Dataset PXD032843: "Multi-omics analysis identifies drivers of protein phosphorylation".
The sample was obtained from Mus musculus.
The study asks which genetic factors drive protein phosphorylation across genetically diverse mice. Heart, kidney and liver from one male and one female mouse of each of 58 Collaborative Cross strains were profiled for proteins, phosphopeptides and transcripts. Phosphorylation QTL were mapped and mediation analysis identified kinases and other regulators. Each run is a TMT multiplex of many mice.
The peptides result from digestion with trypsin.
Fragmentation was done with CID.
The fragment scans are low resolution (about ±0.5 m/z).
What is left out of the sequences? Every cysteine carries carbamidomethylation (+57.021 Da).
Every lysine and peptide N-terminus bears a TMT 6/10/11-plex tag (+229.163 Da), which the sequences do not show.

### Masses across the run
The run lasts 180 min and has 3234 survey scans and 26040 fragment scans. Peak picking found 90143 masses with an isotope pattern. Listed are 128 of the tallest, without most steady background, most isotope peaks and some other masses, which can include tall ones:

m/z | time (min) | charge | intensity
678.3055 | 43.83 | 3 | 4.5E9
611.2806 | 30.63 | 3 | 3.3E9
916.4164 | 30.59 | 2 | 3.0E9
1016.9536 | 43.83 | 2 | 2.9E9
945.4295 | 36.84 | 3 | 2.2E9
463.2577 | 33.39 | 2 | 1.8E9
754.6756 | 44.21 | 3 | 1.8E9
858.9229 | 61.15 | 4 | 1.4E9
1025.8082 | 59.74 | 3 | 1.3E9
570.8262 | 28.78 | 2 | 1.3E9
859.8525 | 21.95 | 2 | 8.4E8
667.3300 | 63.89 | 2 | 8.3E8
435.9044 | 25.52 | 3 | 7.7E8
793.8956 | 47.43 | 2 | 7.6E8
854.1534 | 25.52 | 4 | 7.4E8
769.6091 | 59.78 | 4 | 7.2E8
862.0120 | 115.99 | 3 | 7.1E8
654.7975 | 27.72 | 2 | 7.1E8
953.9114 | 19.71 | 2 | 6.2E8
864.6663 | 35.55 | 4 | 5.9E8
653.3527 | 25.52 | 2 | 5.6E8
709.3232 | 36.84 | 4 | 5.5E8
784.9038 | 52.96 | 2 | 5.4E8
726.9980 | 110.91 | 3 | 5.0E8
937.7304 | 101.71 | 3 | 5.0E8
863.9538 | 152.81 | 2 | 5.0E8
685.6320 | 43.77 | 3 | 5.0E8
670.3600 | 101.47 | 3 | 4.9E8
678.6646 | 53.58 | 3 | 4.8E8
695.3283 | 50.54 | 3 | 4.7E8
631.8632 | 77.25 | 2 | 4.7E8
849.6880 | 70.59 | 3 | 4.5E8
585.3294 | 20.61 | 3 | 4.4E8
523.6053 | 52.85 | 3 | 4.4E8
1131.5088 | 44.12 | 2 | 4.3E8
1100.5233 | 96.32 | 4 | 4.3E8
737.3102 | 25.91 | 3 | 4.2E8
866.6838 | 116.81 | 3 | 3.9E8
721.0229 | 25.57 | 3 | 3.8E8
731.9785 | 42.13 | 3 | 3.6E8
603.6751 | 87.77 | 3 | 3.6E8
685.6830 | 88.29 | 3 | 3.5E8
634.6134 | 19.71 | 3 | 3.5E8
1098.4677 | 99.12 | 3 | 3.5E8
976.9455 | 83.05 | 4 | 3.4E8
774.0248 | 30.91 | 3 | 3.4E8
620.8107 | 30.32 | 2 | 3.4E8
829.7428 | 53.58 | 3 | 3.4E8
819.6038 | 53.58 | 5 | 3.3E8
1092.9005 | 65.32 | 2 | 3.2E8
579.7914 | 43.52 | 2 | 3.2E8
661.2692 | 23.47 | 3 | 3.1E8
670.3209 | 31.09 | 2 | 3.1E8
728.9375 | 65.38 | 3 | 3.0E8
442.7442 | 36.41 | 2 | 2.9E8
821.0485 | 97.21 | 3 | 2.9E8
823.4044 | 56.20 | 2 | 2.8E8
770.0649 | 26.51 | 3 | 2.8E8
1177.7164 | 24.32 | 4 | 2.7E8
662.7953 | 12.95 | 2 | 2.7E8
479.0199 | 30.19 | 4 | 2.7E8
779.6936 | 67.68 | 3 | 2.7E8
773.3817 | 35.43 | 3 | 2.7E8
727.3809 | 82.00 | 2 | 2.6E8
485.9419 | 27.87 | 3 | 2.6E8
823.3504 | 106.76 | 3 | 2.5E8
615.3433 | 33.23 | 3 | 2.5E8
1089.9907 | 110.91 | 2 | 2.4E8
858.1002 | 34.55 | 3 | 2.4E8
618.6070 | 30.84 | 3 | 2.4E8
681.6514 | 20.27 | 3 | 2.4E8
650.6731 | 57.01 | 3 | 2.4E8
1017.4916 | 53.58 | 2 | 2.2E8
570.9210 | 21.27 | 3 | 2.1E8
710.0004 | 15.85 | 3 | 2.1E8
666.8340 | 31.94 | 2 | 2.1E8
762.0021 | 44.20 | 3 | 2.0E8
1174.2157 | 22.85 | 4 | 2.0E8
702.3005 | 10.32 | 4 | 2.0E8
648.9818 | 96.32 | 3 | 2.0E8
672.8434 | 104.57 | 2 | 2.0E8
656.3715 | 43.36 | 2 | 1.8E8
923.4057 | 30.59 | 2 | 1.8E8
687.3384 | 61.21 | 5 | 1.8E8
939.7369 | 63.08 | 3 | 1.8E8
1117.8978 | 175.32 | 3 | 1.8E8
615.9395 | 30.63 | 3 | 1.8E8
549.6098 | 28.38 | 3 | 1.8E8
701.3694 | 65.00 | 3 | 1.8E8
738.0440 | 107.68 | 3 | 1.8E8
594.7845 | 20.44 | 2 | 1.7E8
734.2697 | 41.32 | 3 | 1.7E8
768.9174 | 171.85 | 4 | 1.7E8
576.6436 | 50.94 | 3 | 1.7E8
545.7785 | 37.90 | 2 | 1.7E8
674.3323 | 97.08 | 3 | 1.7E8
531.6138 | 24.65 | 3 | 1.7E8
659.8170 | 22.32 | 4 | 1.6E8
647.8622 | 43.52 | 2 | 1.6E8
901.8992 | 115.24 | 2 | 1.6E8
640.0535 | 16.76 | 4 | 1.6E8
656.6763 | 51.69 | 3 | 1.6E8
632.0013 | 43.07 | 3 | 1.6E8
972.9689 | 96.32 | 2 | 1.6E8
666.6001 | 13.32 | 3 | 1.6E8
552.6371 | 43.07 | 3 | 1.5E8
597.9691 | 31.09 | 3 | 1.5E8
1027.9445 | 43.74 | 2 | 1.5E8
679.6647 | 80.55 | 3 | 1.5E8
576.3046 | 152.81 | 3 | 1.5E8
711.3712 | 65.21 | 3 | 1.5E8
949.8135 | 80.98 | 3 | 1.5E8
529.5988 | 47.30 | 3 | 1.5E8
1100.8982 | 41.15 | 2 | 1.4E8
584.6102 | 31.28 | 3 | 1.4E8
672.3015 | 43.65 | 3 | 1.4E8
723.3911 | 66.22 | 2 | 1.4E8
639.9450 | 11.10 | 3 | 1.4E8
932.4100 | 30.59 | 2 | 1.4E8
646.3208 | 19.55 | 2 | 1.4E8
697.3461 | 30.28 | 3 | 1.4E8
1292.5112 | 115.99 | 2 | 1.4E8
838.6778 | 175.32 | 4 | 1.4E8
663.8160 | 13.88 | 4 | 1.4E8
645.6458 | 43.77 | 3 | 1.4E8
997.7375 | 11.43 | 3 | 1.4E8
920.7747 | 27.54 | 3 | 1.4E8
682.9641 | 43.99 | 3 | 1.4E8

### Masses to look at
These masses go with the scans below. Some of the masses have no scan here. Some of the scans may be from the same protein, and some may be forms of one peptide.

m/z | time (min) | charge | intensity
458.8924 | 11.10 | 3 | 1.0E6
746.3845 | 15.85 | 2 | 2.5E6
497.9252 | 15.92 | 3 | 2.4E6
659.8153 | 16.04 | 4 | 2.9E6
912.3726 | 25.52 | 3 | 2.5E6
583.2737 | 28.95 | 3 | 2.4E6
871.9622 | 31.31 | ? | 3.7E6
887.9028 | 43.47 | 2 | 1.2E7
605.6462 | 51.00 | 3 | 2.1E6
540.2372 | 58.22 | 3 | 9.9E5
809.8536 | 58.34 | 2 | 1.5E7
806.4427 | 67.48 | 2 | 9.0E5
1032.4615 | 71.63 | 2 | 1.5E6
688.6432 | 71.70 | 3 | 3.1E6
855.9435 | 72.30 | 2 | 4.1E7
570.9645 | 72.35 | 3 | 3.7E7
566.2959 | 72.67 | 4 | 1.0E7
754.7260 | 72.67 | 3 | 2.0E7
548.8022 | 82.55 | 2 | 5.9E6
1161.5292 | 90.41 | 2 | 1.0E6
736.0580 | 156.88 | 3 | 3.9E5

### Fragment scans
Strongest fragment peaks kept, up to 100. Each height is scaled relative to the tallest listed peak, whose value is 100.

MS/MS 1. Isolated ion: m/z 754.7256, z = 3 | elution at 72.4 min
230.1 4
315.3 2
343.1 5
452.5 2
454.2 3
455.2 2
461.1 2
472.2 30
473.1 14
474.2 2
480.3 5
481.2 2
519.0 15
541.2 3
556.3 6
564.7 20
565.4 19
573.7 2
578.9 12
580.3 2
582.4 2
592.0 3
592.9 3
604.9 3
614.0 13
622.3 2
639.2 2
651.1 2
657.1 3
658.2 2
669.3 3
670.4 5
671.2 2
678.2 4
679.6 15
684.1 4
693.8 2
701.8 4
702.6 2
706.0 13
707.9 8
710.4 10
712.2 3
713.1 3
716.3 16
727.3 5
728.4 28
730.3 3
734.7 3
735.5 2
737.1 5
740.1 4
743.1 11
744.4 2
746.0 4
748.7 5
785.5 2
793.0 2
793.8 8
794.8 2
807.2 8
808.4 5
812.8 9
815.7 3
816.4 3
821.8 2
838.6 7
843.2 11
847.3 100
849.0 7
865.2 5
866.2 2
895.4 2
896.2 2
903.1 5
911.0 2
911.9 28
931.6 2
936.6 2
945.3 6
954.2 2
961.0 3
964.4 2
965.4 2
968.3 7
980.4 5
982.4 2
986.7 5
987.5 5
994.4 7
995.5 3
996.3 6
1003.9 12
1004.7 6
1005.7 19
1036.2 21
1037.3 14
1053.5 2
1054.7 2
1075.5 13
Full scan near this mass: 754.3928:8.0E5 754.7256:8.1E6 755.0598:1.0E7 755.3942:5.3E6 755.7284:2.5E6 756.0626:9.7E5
Assignment: LHVVENDFVGRQS(+79.97)PVTR, probability 99%
From: Plakophilin-2 (Pkp2, Q9CQ73)
Peak identities:
ion	m/z
y4	472.2
y10²⁺	614.0
y11²⁺ +D	671.2
y12²⁺ +N	728.4
b3 +LHV	578.9
b4 +V	678.2
b5 +E	807.2
b7 +ND	1036.2
b7²⁺	519.0
b12²⁺	812.8
b13-H3PO4²⁺	847.3
y10-H3PO4²⁺ or b13-H3PO4³⁺	564.7
b7 iso1	1037.3

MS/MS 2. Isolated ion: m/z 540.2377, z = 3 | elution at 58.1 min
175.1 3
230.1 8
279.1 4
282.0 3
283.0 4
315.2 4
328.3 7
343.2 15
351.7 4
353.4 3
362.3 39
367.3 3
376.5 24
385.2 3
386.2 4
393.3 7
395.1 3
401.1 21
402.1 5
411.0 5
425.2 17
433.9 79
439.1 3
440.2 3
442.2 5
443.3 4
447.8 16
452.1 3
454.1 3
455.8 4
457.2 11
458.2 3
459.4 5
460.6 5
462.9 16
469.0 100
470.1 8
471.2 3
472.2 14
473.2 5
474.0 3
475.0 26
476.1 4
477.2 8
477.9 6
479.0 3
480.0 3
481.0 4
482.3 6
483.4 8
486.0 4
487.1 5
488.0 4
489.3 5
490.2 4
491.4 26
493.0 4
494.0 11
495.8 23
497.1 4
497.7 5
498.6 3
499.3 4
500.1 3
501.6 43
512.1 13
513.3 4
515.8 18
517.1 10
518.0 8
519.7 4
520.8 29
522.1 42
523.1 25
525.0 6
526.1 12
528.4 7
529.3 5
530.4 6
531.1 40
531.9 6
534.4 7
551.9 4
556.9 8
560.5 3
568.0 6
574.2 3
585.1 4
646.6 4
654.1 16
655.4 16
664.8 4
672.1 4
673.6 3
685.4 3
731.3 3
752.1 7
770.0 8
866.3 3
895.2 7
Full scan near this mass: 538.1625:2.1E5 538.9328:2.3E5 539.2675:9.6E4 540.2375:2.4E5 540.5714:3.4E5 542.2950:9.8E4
Assignment: LEIS(+79.97)PDSS(+79.97)PER, probability 90%; alternatively LEIS(+79.97)PDS(+79.97)SPER, probability 10%
Localization is not certain.
From: Plakophilin-2 (Pkp2, Q9CQ73)
Peak identities for the leading candidate:
ion	m/z
y1 +R	175.1
y3 +PE	401.1
y5 +SS(+79.97)	655.4
y6 +D	770.0
b1 +L	343.2
b2 +E	472.2
b7²⁺	526.1
y8-H3PO4²⁺	469.0
b7-H3PO4²⁺	477.2
b5²⁺ or y7-H2O²⁺	425.2
y7²⁺ or b6-H3PO4²⁺	433.9
y3 iso1	402.1
b2 iso1	473.2

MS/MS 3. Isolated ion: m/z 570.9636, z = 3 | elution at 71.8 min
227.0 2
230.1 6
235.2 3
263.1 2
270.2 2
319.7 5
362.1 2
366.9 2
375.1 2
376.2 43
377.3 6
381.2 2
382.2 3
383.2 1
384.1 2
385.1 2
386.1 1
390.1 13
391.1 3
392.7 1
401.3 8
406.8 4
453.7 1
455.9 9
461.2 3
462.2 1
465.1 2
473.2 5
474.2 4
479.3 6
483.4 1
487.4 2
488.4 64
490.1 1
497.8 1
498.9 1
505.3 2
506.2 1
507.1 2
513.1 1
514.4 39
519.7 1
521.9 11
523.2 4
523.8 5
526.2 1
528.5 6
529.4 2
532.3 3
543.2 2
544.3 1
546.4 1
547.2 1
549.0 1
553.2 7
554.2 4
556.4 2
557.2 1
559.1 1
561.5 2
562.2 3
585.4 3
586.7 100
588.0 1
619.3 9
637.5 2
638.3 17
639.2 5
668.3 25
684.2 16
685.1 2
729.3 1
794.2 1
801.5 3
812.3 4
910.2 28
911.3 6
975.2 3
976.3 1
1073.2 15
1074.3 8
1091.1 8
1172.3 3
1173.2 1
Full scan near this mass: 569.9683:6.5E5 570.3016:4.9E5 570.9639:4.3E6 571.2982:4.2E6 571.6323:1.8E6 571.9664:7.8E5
Assignment: TS(+79.97)SVPEYVYK, probability 50%; alternatively TSS(+79.97)VPEYVYK, probability 25%; alternatively T(+79.97)SSVPEYVYK, probability 20%
Localization is not certain.
From: Plakophilin-2 (Pkp2, Q9CQ73)
Peak identities for the leading candidate:
ion	m/z
y1 +K	376.2
y3 +VY	638.3
y3²⁺	319.7
y4²⁺ +Y	401.3
y6²⁺ +PE	514.4
b4	684.2
b6 +PE	910.2
b6²⁺	455.9
b7 +Y	1073.2
b8 +V	1172.3
b8²⁺	586.7
b9²⁺ +Y	668.3
y6-H2O²⁺	505.3
b5-H2O²⁺	382.2
b6-H3PO4	812.3
b6-H3PO4²⁺	406.8
b7-H3PO4²⁺	488.4
b9-H3PO4²⁺	619.3
y1 iso1	377.3
y3 iso1	639.2
b4 iso1	685.1
b6 iso1	911.3
b7 iso1	1074.3
b8 iso1	1173.2

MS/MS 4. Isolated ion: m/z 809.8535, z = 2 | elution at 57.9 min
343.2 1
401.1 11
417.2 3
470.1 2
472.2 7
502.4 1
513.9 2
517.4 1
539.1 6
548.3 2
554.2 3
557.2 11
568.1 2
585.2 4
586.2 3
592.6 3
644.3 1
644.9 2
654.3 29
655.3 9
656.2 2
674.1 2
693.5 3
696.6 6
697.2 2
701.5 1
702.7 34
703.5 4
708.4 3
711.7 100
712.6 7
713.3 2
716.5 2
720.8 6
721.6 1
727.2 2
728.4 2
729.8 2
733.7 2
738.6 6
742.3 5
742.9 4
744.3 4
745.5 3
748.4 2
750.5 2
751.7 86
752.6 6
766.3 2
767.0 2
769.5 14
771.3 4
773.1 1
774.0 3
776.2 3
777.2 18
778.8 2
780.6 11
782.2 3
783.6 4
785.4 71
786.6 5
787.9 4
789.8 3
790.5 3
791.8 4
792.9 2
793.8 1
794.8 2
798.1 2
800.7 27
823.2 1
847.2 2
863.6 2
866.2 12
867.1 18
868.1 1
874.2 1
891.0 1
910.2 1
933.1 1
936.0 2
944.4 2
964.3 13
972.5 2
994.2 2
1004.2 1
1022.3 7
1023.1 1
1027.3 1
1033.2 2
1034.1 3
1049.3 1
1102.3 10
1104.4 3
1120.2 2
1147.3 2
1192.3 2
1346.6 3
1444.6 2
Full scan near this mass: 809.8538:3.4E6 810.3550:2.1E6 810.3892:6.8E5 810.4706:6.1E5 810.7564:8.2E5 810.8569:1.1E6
Assignment: LEIS(+79.97)PDSS(+79.97)PER, probability 90%; alternatively LEIS(+79.97)PDS(+79.97)SPER, probability 5%
Localization is not certain.
From: Plakophilin-2 (Pkp2, Q9CQ73)
Peak identities for the leading candidate:
ion	m/z
y3 +PER	401.1
y4 +S(+79.97)	568.1
y7 +PDS	867.1
y8 +S(+79.97)	1034.1
b2 +LE	472.2
b3 +I	585.2
b6 +S(+79.97)PD	964.3
b10	1444.6
y4-H3PO4	470.1
y9-H3PO4	1049.3
b4-H3PO4	654.3
b6-H3PO4	866.2
b8-H3PO4	1120.2
b10-H3PO4	1346.6
y5-H3PO4 or a3	557.2
precursor-H2O²⁺	800.7
y7 iso1	868.1

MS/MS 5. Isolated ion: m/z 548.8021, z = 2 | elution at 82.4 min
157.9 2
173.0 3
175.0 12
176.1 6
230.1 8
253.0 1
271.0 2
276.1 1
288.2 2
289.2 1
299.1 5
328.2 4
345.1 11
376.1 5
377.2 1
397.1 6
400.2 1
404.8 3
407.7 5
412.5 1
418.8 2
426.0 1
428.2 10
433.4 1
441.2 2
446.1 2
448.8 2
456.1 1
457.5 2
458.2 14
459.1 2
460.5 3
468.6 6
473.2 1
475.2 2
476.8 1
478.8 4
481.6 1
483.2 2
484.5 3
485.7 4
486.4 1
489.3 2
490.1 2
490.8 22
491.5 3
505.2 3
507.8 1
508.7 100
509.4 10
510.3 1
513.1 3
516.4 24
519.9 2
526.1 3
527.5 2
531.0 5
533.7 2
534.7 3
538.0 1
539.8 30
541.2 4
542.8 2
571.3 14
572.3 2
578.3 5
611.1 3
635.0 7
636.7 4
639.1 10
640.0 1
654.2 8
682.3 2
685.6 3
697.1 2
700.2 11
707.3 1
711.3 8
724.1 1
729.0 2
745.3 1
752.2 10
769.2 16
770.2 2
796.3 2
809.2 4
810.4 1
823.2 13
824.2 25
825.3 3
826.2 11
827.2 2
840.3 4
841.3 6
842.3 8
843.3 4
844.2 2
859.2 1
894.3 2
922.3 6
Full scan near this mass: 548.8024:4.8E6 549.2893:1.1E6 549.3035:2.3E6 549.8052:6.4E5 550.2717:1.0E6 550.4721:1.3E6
Assignment: S(+79.97)EILGLR, probability 99%
From: Plakophilin-2 (Pkp2, Q9CQ73)
Peak identities:
ion	m/z
y1 +R	175.0
y3 +GL	345.1
y4 +L	458.2
y5 +I	571.3
y6 +E	700.2
b1 +S(+79.97)	397.1
b2 +E	526.1
b3 +I	639.1
b4 +L	752.2
b5 +G	809.2
b6 +L	922.3
y3-NH3	328.2
y6-H2O	682.3
b2-H3PO4	428.2
b3-H3PO4	541.2
b4-H3PO4	654.2
b5-H3PO4	711.3
b6-H3PO4	824.2
a3	611.1
precursor-H2O²⁺	539.8
y4 iso1	459.1
y5 iso1	572.3
b3 iso1	640.0
b5 iso1	810.4
b6-H3PO4 iso1	825.3

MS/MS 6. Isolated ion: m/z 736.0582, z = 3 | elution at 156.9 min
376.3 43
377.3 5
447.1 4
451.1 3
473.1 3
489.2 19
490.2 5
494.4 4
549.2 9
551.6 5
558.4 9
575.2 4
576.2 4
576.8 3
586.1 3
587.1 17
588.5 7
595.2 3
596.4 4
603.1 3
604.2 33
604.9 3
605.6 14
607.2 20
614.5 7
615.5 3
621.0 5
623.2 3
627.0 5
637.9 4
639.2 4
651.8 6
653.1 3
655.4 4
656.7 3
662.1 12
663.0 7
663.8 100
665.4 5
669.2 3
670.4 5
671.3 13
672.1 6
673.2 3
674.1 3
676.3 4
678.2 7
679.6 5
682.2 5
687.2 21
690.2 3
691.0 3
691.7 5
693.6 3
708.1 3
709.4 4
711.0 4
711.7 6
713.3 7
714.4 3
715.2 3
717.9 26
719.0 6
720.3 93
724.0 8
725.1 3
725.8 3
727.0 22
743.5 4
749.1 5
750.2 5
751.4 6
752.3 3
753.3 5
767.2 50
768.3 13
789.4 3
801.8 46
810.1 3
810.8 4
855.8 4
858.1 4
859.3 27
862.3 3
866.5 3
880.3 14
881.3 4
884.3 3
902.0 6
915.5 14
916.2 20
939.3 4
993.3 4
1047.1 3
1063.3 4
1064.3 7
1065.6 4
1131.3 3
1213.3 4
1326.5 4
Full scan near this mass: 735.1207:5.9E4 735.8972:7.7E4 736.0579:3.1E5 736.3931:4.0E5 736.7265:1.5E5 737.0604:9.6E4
Assignment: ASQAPS(+79.97)SFQLLYDLK, probability 55%; alternatively ASQAPSS(+79.97)FQLLYDLK, probability 35%; alternatively AS(+79.97)QAPSSFQLLYDLK, probability 5%
Localization is not certain.
From: C-1-tetrahydrofolate synthase, cytoplasmic (Mthfd1, Q922D8)
Peak identities for the leading candidate:
ion	m/z
y1 +K	376.3
y2 +L	489.2
y3 +D	604.2
y4 +Y	767.2
y5 +L	880.3
y9²⁺	678.2
b4	587.1
b9	1213.3
b9²⁺	607.2
b10 +L	1326.5
b10²⁺	663.8
b11²⁺ +L	720.3
b12²⁺ +Y	801.8
b13²⁺ +D	859.3
b14²⁺ +L	916.2
y5-H2O	862.3
b9-H3PO4²⁺	558.4
b11-H3PO4²⁺	671.3
y1 iso1	377.3
y2 iso1	490.2
y4 iso1	768.3
y5 iso1	881.3

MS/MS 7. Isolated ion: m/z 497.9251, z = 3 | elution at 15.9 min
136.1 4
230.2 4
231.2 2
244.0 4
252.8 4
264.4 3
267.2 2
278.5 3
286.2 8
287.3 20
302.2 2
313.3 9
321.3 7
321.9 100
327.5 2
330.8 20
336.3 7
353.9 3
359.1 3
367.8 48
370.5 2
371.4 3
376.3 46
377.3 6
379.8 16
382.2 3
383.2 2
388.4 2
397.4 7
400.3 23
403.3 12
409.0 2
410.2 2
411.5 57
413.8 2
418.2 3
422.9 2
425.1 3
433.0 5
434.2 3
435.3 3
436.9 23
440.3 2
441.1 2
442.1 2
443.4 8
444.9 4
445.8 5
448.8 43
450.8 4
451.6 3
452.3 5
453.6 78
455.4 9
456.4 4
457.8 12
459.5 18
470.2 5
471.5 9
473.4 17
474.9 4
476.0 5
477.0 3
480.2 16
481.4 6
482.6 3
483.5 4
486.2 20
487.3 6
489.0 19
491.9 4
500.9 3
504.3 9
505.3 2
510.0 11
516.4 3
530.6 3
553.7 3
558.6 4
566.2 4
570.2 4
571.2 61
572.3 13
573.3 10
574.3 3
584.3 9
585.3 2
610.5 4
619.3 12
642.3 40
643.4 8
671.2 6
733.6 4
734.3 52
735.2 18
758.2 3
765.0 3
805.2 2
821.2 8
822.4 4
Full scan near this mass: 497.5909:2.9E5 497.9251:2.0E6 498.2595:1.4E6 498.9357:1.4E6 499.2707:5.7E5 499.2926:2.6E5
Assignment: AAAQYSS(+79.97)QK, probability 98%
From: Plakophilin-2 (Pkp2, Q9CQ73)
Peak identities:
ion	m/z
y1 +K	376.3
y2 +Q	504.3
y3 +S(+79.97)	671.2
y4 +S	758.2
y4²⁺	379.8
b4	571.2
b4²⁺	286.2
b5 +Y	734.3
b5²⁺	367.8
b6²⁺ +S	411.5
y3-H3PO4²⁺	287.3
y4-H3PO4²⁺	330.8
b8-H3PO4²⁺	510.0
y1 iso1	377.3
y2 iso1	505.3
b4 iso1	572.3
b5 iso1	735.2

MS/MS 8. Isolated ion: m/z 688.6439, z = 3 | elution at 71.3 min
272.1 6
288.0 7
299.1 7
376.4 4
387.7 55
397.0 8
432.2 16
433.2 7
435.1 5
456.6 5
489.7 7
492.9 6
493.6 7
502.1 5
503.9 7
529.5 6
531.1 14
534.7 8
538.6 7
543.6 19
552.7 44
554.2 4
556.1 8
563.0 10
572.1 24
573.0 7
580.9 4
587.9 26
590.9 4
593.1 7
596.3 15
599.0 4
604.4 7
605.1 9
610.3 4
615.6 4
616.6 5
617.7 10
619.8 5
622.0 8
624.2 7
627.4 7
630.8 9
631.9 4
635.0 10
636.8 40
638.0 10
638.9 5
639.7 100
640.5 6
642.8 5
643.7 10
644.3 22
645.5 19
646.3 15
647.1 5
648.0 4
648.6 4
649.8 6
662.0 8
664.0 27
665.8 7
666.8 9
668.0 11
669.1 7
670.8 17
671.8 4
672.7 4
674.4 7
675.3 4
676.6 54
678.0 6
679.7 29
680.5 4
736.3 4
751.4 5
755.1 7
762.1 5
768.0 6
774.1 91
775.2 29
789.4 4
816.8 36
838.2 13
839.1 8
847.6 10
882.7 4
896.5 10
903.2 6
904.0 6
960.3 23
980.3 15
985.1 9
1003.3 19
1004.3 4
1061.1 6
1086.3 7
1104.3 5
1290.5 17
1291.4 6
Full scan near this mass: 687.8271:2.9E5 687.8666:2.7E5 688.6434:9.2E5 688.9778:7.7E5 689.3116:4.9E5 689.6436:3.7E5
Assignment: ASSVTT(+79.97)FTGEPNMCPR, probability 30%; alternatively ASS(+79.97)VTTFTGEPNMCPR, probability 30%; alternatively AS(+79.97)SVTTFTGEPNMCPR, probability 20%; alternatively ASSVT(+79.97)TFTGEPNMCPR, probability 15%
Localization is not certain.
From: Cysteine-rich protein 2 (Crip2, Q9DCT8)
Peak identities for the leading candidate:
ion	m/z
y2 +PR	272.1
y3 +C	432.2
y6 +PNM	774.1
y6²⁺	387.7
y8 +GE	960.3
y9²⁺ +T	531.1
y10²⁺ +F	605.1
b7	1003.3
b8²⁺ +T	552.7
b10 +GE	1290.5
b13²⁺ +PNM	816.8
b8-H2O²⁺	543.6
b9-H2O²⁺	572.1
b10-H2O²⁺	636.8
b15-H3PO4²⁺	896.5
y3 iso1	433.2
y6 iso1	775.2
b7 iso1	1004.3

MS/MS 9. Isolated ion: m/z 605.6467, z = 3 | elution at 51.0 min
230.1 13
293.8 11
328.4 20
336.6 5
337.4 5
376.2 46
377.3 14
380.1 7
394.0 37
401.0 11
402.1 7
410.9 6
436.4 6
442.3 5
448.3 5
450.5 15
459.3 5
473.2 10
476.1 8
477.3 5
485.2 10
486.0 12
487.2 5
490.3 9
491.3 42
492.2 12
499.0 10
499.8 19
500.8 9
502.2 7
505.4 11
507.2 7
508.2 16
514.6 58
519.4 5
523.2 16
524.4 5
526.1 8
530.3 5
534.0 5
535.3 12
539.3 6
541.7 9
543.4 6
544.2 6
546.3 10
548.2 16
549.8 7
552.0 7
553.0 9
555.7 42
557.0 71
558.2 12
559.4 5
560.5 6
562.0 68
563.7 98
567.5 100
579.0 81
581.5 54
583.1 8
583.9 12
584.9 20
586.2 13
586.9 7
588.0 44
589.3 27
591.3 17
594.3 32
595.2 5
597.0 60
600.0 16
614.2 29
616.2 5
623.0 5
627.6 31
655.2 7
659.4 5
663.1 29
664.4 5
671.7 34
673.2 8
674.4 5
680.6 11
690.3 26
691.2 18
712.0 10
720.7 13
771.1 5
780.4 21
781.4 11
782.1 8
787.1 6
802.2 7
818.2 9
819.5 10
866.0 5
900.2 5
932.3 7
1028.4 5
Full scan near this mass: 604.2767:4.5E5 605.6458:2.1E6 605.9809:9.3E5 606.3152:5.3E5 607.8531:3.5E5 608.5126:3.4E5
Assignment: RAES(+79.97)MLQQADK, probability 99%
From: Plastin-3 (Pls3, Q99K51)
Peak identities:
ion	m/z
y1 +K	376.2
y2 +D	491.3
y3 +A	562.0
y4 +Q	690.3
y5 +Q	818.2
b3 +RAE	586.2
b3²⁺	293.8
b6²⁺ +S(+79.97)ML	499.0
b7²⁺ +Q	563.7
b8²⁺ +Q	627.6
b9²⁺ +A	663.1
b10²⁺ +D	720.7
y2-H2O	473.2
y4-NH3	673.2
b4-H3PO4²⁺	328.4
b5-H3PO4²⁺	394.0
b6-H2O²⁺	490.3
b7-H3PO4²⁺	514.6
y2 iso1	492.2
y4-NH3 iso1	674.4

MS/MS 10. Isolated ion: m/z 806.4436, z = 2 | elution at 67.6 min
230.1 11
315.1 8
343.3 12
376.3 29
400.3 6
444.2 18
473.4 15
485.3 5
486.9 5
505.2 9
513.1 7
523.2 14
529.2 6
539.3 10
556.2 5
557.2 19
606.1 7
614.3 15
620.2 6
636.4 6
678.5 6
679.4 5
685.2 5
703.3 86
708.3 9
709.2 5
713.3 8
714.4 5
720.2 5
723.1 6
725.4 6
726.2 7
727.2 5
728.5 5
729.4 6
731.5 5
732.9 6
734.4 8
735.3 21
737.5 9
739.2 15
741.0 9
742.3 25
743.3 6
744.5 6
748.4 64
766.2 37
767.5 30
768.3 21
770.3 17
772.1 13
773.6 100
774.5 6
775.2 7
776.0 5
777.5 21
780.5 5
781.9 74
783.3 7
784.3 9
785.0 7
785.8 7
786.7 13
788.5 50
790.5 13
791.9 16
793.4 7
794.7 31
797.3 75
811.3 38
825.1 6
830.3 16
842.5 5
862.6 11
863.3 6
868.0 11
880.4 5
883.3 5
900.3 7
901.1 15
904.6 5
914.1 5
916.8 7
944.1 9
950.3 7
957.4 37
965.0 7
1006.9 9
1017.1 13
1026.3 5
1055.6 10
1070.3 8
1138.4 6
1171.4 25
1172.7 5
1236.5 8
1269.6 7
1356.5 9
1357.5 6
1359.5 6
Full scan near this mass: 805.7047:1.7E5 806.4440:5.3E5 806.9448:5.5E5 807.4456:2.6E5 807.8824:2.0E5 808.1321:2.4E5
Assignment: ITIGQS(+79.97)PTEK, probability 99%
From: C-1-tetrahydrofolate synthase, cytoplasmic (Mthfd1, Q922D8)
Peak identities:
ion	m/z
y1 +K	376.3
y2 +E	505.2
y4 +PT	703.3
y9	1269.6
b1 +I	343.3
b2 +T	444.2
b3 +I	557.2
b4 +G	614.3
b5 +Q	742.3
b9	1236.5
y7-H3PO4	957.4
y9-H3PO4	1171.4
b3-H2O	539.3
b5-NH3	725.4
b6-H3PO4	811.3
b9-H3PO4	1138.4
a1	315.1
a3	529.2
precursor-H2O²⁺	797.3
b5 iso1	743.3

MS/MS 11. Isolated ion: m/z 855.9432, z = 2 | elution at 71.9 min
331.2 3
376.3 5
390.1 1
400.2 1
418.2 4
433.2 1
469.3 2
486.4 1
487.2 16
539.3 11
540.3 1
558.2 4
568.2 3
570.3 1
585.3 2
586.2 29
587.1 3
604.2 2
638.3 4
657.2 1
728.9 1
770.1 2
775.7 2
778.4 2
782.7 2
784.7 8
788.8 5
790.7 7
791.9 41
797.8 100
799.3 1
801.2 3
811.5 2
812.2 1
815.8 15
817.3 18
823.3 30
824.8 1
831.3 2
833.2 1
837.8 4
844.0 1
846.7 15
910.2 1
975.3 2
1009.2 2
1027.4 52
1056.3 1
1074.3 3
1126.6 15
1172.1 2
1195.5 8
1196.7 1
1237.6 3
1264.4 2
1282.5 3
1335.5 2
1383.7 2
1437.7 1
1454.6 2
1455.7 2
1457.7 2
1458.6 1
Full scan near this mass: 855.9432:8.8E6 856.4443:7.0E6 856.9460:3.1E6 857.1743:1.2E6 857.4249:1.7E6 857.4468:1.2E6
Assignment: TSS(+79.97)VPEYVYK, probability 90%; alternatively TS(+79.97)SVPEYVYK, probability 10%
Localization is not certain.
From: Plakophilin-2 (Pkp2, Q9CQ73)
Peak identities for the leading candidate:
ion	m/z
y1 +K	376.3
y2 +Y	539.3
y3 +V	638.3
y6 +PEY	1027.4
y7 +V	1126.6
b1 +T	331.2
b2 +S	418.2
y8-H3PO4	1195.5
y9-H3PO4	1282.5
b3-H3PO4	487.2
b3-NH3	568.2
b4-H3PO4	586.2
b9-H3PO4	1237.6
precursor-H2O²⁺	846.7
y2 iso1	540.3
b4-H3PO4 iso1	587.1
y8-H3PO4 iso1	1196.7

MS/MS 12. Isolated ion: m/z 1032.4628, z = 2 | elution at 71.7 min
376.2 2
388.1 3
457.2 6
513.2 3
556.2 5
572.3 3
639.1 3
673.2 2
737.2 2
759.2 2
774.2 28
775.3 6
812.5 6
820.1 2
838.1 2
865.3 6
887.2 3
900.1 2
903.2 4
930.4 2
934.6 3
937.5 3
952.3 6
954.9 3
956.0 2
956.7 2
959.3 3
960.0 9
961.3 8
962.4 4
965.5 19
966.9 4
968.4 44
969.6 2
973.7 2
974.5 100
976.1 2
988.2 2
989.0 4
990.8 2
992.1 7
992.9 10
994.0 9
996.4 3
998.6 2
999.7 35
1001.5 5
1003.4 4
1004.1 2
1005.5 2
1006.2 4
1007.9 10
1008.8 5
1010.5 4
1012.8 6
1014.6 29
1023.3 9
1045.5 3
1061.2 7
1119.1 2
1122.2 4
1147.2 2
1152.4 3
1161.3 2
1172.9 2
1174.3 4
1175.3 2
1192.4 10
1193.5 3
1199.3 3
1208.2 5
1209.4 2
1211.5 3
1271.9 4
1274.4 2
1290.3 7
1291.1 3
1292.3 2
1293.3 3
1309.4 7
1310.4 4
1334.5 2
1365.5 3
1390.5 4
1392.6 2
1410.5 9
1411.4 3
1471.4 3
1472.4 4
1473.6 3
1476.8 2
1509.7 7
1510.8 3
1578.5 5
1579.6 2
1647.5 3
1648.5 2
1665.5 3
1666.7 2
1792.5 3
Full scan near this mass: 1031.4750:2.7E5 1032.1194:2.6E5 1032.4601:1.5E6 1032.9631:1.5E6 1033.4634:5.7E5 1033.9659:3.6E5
Assignment: ASS(+79.97)VTTFTGEPNMCPR, probability 85%; alternatively AS(+79.97)SVTTFTGEPNMCPR, probability 15%
Localization is not certain.
From: Cysteine-rich protein 2 (Crip2, Q9DCT8)
Peak identities for the leading candidate:
ion	m/z
y6	774.2
y7 +E	903.2
y8 +G	960.0
y11 +TFT	1309.4
y12 +T	1410.5
y13 +V	1509.7
b2 +AS	388.1
b7	1003.4
b9 +TG	1161.3
b10 +E	1290.3
b14	1792.5
y12-H2O	1392.6
y14-H3PO4	1578.5
y15-H3PO4	1665.5
b3-H3PO4	457.2
b4-H3PO4	556.2
b5-H2O	737.2
b6-H2O	838.1
b10-H3PO4	1192.4
precursor-H2O²⁺	1023.3
y6 iso1	775.3
b10-H3PO4 iso1	1193.5
y11 iso1	1310.4
y12 iso1	1411.4
y13 iso1	1510.8
y14-H3PO4 iso1	1579.6

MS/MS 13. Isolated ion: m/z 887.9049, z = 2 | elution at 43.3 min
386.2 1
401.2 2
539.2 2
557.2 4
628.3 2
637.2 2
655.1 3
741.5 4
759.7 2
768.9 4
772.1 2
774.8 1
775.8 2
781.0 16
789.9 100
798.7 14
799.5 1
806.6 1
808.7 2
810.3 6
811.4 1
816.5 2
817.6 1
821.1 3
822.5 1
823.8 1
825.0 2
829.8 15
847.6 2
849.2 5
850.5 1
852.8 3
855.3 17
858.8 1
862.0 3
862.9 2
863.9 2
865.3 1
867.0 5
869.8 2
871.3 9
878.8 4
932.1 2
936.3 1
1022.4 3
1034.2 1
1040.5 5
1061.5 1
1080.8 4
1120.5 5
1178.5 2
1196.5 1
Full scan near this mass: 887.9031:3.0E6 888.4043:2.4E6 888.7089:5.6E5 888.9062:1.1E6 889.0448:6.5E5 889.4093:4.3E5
Against scan 4, the neutral mass is about 156.10 Da heavier. The peaks in common include that scan's y3. Shifted by that mass: that scan's b2 to 628.3 (b3 here), b3 to 741.5 (b4 here), b6 to 1120.5 (b7 here).
Assignment: RLEIS(+79.97)PDSS(+79.97)PER, probability 75%; alternatively RLEIS(+79.97)PDS(+79.97)SPER, probability 15%
Localization is not certain.
From: Plakophilin-2 (Pkp2, Q9CQ73)
Peak identities for the leading candidate:
ion	m/z
y3 +PER	401.2
y5 +SS(+79.97)	655.1
b3 +RLE	628.3
b4 +I	741.5
b7 +S(+79.97)PD	1120.5
y5-H3PO4	557.2
y7-H2O	849.2
y8-H3PO4	936.3
y10-H3PO4	1178.5
b5-H3PO4	810.3
b7-H3PO4	1022.4
precursor-H2O²⁺	878.8
b5-H3PO4 iso1	811.4

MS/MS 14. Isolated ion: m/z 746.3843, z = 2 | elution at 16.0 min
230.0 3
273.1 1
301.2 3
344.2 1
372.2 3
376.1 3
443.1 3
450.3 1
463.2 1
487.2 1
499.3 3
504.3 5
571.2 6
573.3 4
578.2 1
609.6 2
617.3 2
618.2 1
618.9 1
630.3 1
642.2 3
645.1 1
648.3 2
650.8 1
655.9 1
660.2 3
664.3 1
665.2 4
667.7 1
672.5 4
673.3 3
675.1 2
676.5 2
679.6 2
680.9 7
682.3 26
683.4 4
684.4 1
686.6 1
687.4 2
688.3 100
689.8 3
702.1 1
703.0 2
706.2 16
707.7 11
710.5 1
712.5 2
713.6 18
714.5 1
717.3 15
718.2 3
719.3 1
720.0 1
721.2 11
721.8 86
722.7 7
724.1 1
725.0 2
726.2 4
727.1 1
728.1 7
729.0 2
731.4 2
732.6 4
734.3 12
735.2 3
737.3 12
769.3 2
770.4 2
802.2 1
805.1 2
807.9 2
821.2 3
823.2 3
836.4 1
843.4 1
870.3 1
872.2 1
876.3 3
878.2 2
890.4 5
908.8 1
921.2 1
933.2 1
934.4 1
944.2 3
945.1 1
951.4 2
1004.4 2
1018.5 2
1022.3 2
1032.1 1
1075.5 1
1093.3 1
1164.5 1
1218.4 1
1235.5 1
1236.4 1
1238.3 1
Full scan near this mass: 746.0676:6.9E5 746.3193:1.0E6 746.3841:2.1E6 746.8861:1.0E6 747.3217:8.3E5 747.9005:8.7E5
The same neutral mass as scan 7, at another charge and at about the same time. The peaks in common include scan 7's b4, b5, y1 and y2.
Assignment: AAAQYSS(+79.97)QK, probability 85%; alternatively AAAQYS(+79.97)SQK, probability 5%
Localization is not certain.
From: Plakophilin-2 (Pkp2, Q9CQ73)
Peak identities for the leading candidate:
ion	m/z
y1 +K	376.1
y2 +Q	504.3
b1 +A	301.2
b2 +A	372.2
b3 +A	443.1
b4 +Q	571.2
b5 +Y	734.3
b6 +S	821.2
y3-H3PO4	573.3
y4-H3PO4	660.2
y6-H3PO4	951.4
y7-H3PO4	1022.3
b5-NH3	717.3
b7-H3PO4	890.4
b8-H3PO4	1018.5
a5	706.2
precursor-H2O²⁺	737.3
b5-NH3 iso1	718.2
b5 iso1	735.2

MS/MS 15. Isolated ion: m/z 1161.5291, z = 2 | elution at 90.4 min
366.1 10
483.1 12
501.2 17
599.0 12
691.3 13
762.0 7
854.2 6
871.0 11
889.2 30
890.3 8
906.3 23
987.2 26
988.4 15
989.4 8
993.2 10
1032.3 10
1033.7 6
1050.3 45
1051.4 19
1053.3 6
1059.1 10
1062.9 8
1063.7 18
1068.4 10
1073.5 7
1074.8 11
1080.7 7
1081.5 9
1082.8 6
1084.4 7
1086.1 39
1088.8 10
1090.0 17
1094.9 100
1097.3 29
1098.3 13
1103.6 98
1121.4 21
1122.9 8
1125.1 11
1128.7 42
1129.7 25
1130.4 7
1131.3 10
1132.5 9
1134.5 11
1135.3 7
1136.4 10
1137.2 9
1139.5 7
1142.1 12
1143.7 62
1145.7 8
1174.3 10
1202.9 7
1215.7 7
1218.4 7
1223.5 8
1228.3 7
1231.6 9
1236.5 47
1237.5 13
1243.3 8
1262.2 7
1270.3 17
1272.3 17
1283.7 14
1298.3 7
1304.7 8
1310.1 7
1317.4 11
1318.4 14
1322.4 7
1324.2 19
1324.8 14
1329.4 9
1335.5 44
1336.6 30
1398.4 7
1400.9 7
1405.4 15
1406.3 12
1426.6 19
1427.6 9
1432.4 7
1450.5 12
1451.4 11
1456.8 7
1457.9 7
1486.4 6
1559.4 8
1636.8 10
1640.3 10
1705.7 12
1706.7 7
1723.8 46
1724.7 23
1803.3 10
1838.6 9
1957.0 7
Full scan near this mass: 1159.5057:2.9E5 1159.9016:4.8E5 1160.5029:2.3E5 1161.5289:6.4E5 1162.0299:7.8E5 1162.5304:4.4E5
Assignment: S(+79.97)SDSWDVWGSGSASNNK, probability 45%; alternatively SS(+79.97)DSWDVWGSGSASNNK, probability 45%; alternatively SSDS(+79.97)WDVWGSGSASNNK, probability 5%
Localization is not certain.
From: ADP-ribosylation factor GTPase-activating protein 1 (Arfgap1, Q9EPJ9)
Peak identities for the leading candidate:
ion	m/z
y4	691.3
y7 +GSA	906.3
y9 +GS	1050.3
y10 +W	1236.5
y11 +V	1335.5
y12 +D	1450.5
y13 +W	1636.8
y14 +S	1723.8
y15 +D	1838.6
b3 +S(+79.97)SD	599.0
b6 +SWD	987.2
b7 +V	1086.1
b8 +W	1272.3
b9 +G	1329.4
y10-H2O	1218.4
y14-H2O	1705.7
b3-H3PO4	501.2
b5-H2O	854.2
b6-H3PO4	889.2
b8-H3PO4	1174.3
b10-H3PO4	1318.4
b10-H2O	1398.4
b6-H3PO4 iso1	890.3
y9 iso1	1051.4
y10 iso1	1237.5
y11 iso1	1336.6
y12 iso1	1451.4
y14 iso1	1724.7

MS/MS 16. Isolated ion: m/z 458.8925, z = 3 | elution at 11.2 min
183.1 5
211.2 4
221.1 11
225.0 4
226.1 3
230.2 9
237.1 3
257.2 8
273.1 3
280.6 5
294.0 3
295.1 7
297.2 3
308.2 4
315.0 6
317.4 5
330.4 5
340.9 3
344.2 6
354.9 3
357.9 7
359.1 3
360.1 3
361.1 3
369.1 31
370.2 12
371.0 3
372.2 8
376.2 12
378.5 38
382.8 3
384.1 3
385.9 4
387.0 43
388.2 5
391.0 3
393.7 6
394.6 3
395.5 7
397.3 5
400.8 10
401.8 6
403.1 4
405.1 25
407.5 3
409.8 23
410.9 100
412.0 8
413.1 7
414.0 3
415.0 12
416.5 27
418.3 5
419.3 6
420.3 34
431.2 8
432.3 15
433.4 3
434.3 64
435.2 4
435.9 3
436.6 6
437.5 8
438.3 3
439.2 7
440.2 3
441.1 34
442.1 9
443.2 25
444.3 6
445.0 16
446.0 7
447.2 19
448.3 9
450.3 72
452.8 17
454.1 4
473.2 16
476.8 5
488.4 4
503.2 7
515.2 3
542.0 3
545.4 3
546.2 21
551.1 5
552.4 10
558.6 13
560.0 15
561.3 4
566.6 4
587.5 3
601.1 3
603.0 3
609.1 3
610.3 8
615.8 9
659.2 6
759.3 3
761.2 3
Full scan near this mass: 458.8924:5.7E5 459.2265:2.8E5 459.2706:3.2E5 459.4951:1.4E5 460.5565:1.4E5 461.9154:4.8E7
Assignment: unassigned

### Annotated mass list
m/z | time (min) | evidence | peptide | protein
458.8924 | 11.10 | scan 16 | unlabelled | -
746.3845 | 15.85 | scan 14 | AAAQYSS(+79.97)QK (site uncertain) | Pkp2
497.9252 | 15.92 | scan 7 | AAAQYSS(+79.97)QK | Pkp2
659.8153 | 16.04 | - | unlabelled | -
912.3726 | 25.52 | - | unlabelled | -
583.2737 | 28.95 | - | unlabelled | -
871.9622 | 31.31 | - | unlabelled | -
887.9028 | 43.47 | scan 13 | RLEIS(+79.97)PDSS(+79.97)PER (site uncertain) | Pkp2
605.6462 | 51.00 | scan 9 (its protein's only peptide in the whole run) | RAES(+79.97)MLQQADK | Pls3 (rests on one peptide)
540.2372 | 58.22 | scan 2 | LEIS(+79.97)PDSS(+79.97)PER (site uncertain) | Pkp2
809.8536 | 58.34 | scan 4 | LEIS(+79.97)PDSS(+79.97)PER (site uncertain) | Pkp2
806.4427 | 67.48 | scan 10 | ITIGQS(+79.97)PTEK | Mthfd1
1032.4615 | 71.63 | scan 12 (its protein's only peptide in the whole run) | ASS(+79.97)VTTFTGEPNMCPR (site uncertain) | Crip2 (rests on one peptide)
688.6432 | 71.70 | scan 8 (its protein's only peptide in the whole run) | ASSVTT(+79.97)FTGEPNMCPR (site uncertain) | Crip2 (rests on one peptide)
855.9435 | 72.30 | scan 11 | TSS(+79.97)VPEYVYK (site uncertain) | Pkp2
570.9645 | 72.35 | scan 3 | TS(+79.97)SVPEYVYK (site uncertain) | Pkp2
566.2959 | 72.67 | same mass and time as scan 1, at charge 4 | LHVVENDFVGRQS(+79.97)PVTR | Pkp2
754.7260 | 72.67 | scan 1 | LHVVENDFVGRQS(+79.97)PVTR | Pkp2
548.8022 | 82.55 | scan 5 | S(+79.97)EILGLR | Pkp2
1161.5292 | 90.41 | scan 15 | S(+79.97)SDSWDVWGSGSASNNK (site uncertain) | Arfgap1
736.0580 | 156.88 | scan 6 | ASQAPS(+79.97)SFQLLYDLK (site uncertain) | Mthfd1

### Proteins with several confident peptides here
- Scans 1, 2, 3, 4, 5, 7, 11, 13 and 14: 6 peptides of Plakophilin-2 (Pkp2, Q9CQ73). These scans cover residues 80-106, 126-134, 147-158 and 188-194 of its 795 residues.
- Scans 6 and 10: 2 peptides of C-1-tetrahydrofolate synthase, cytoplasmic (Mthfd1, Q922D8). These scans cover residues 544-553 and 805-819 of its 935 residues.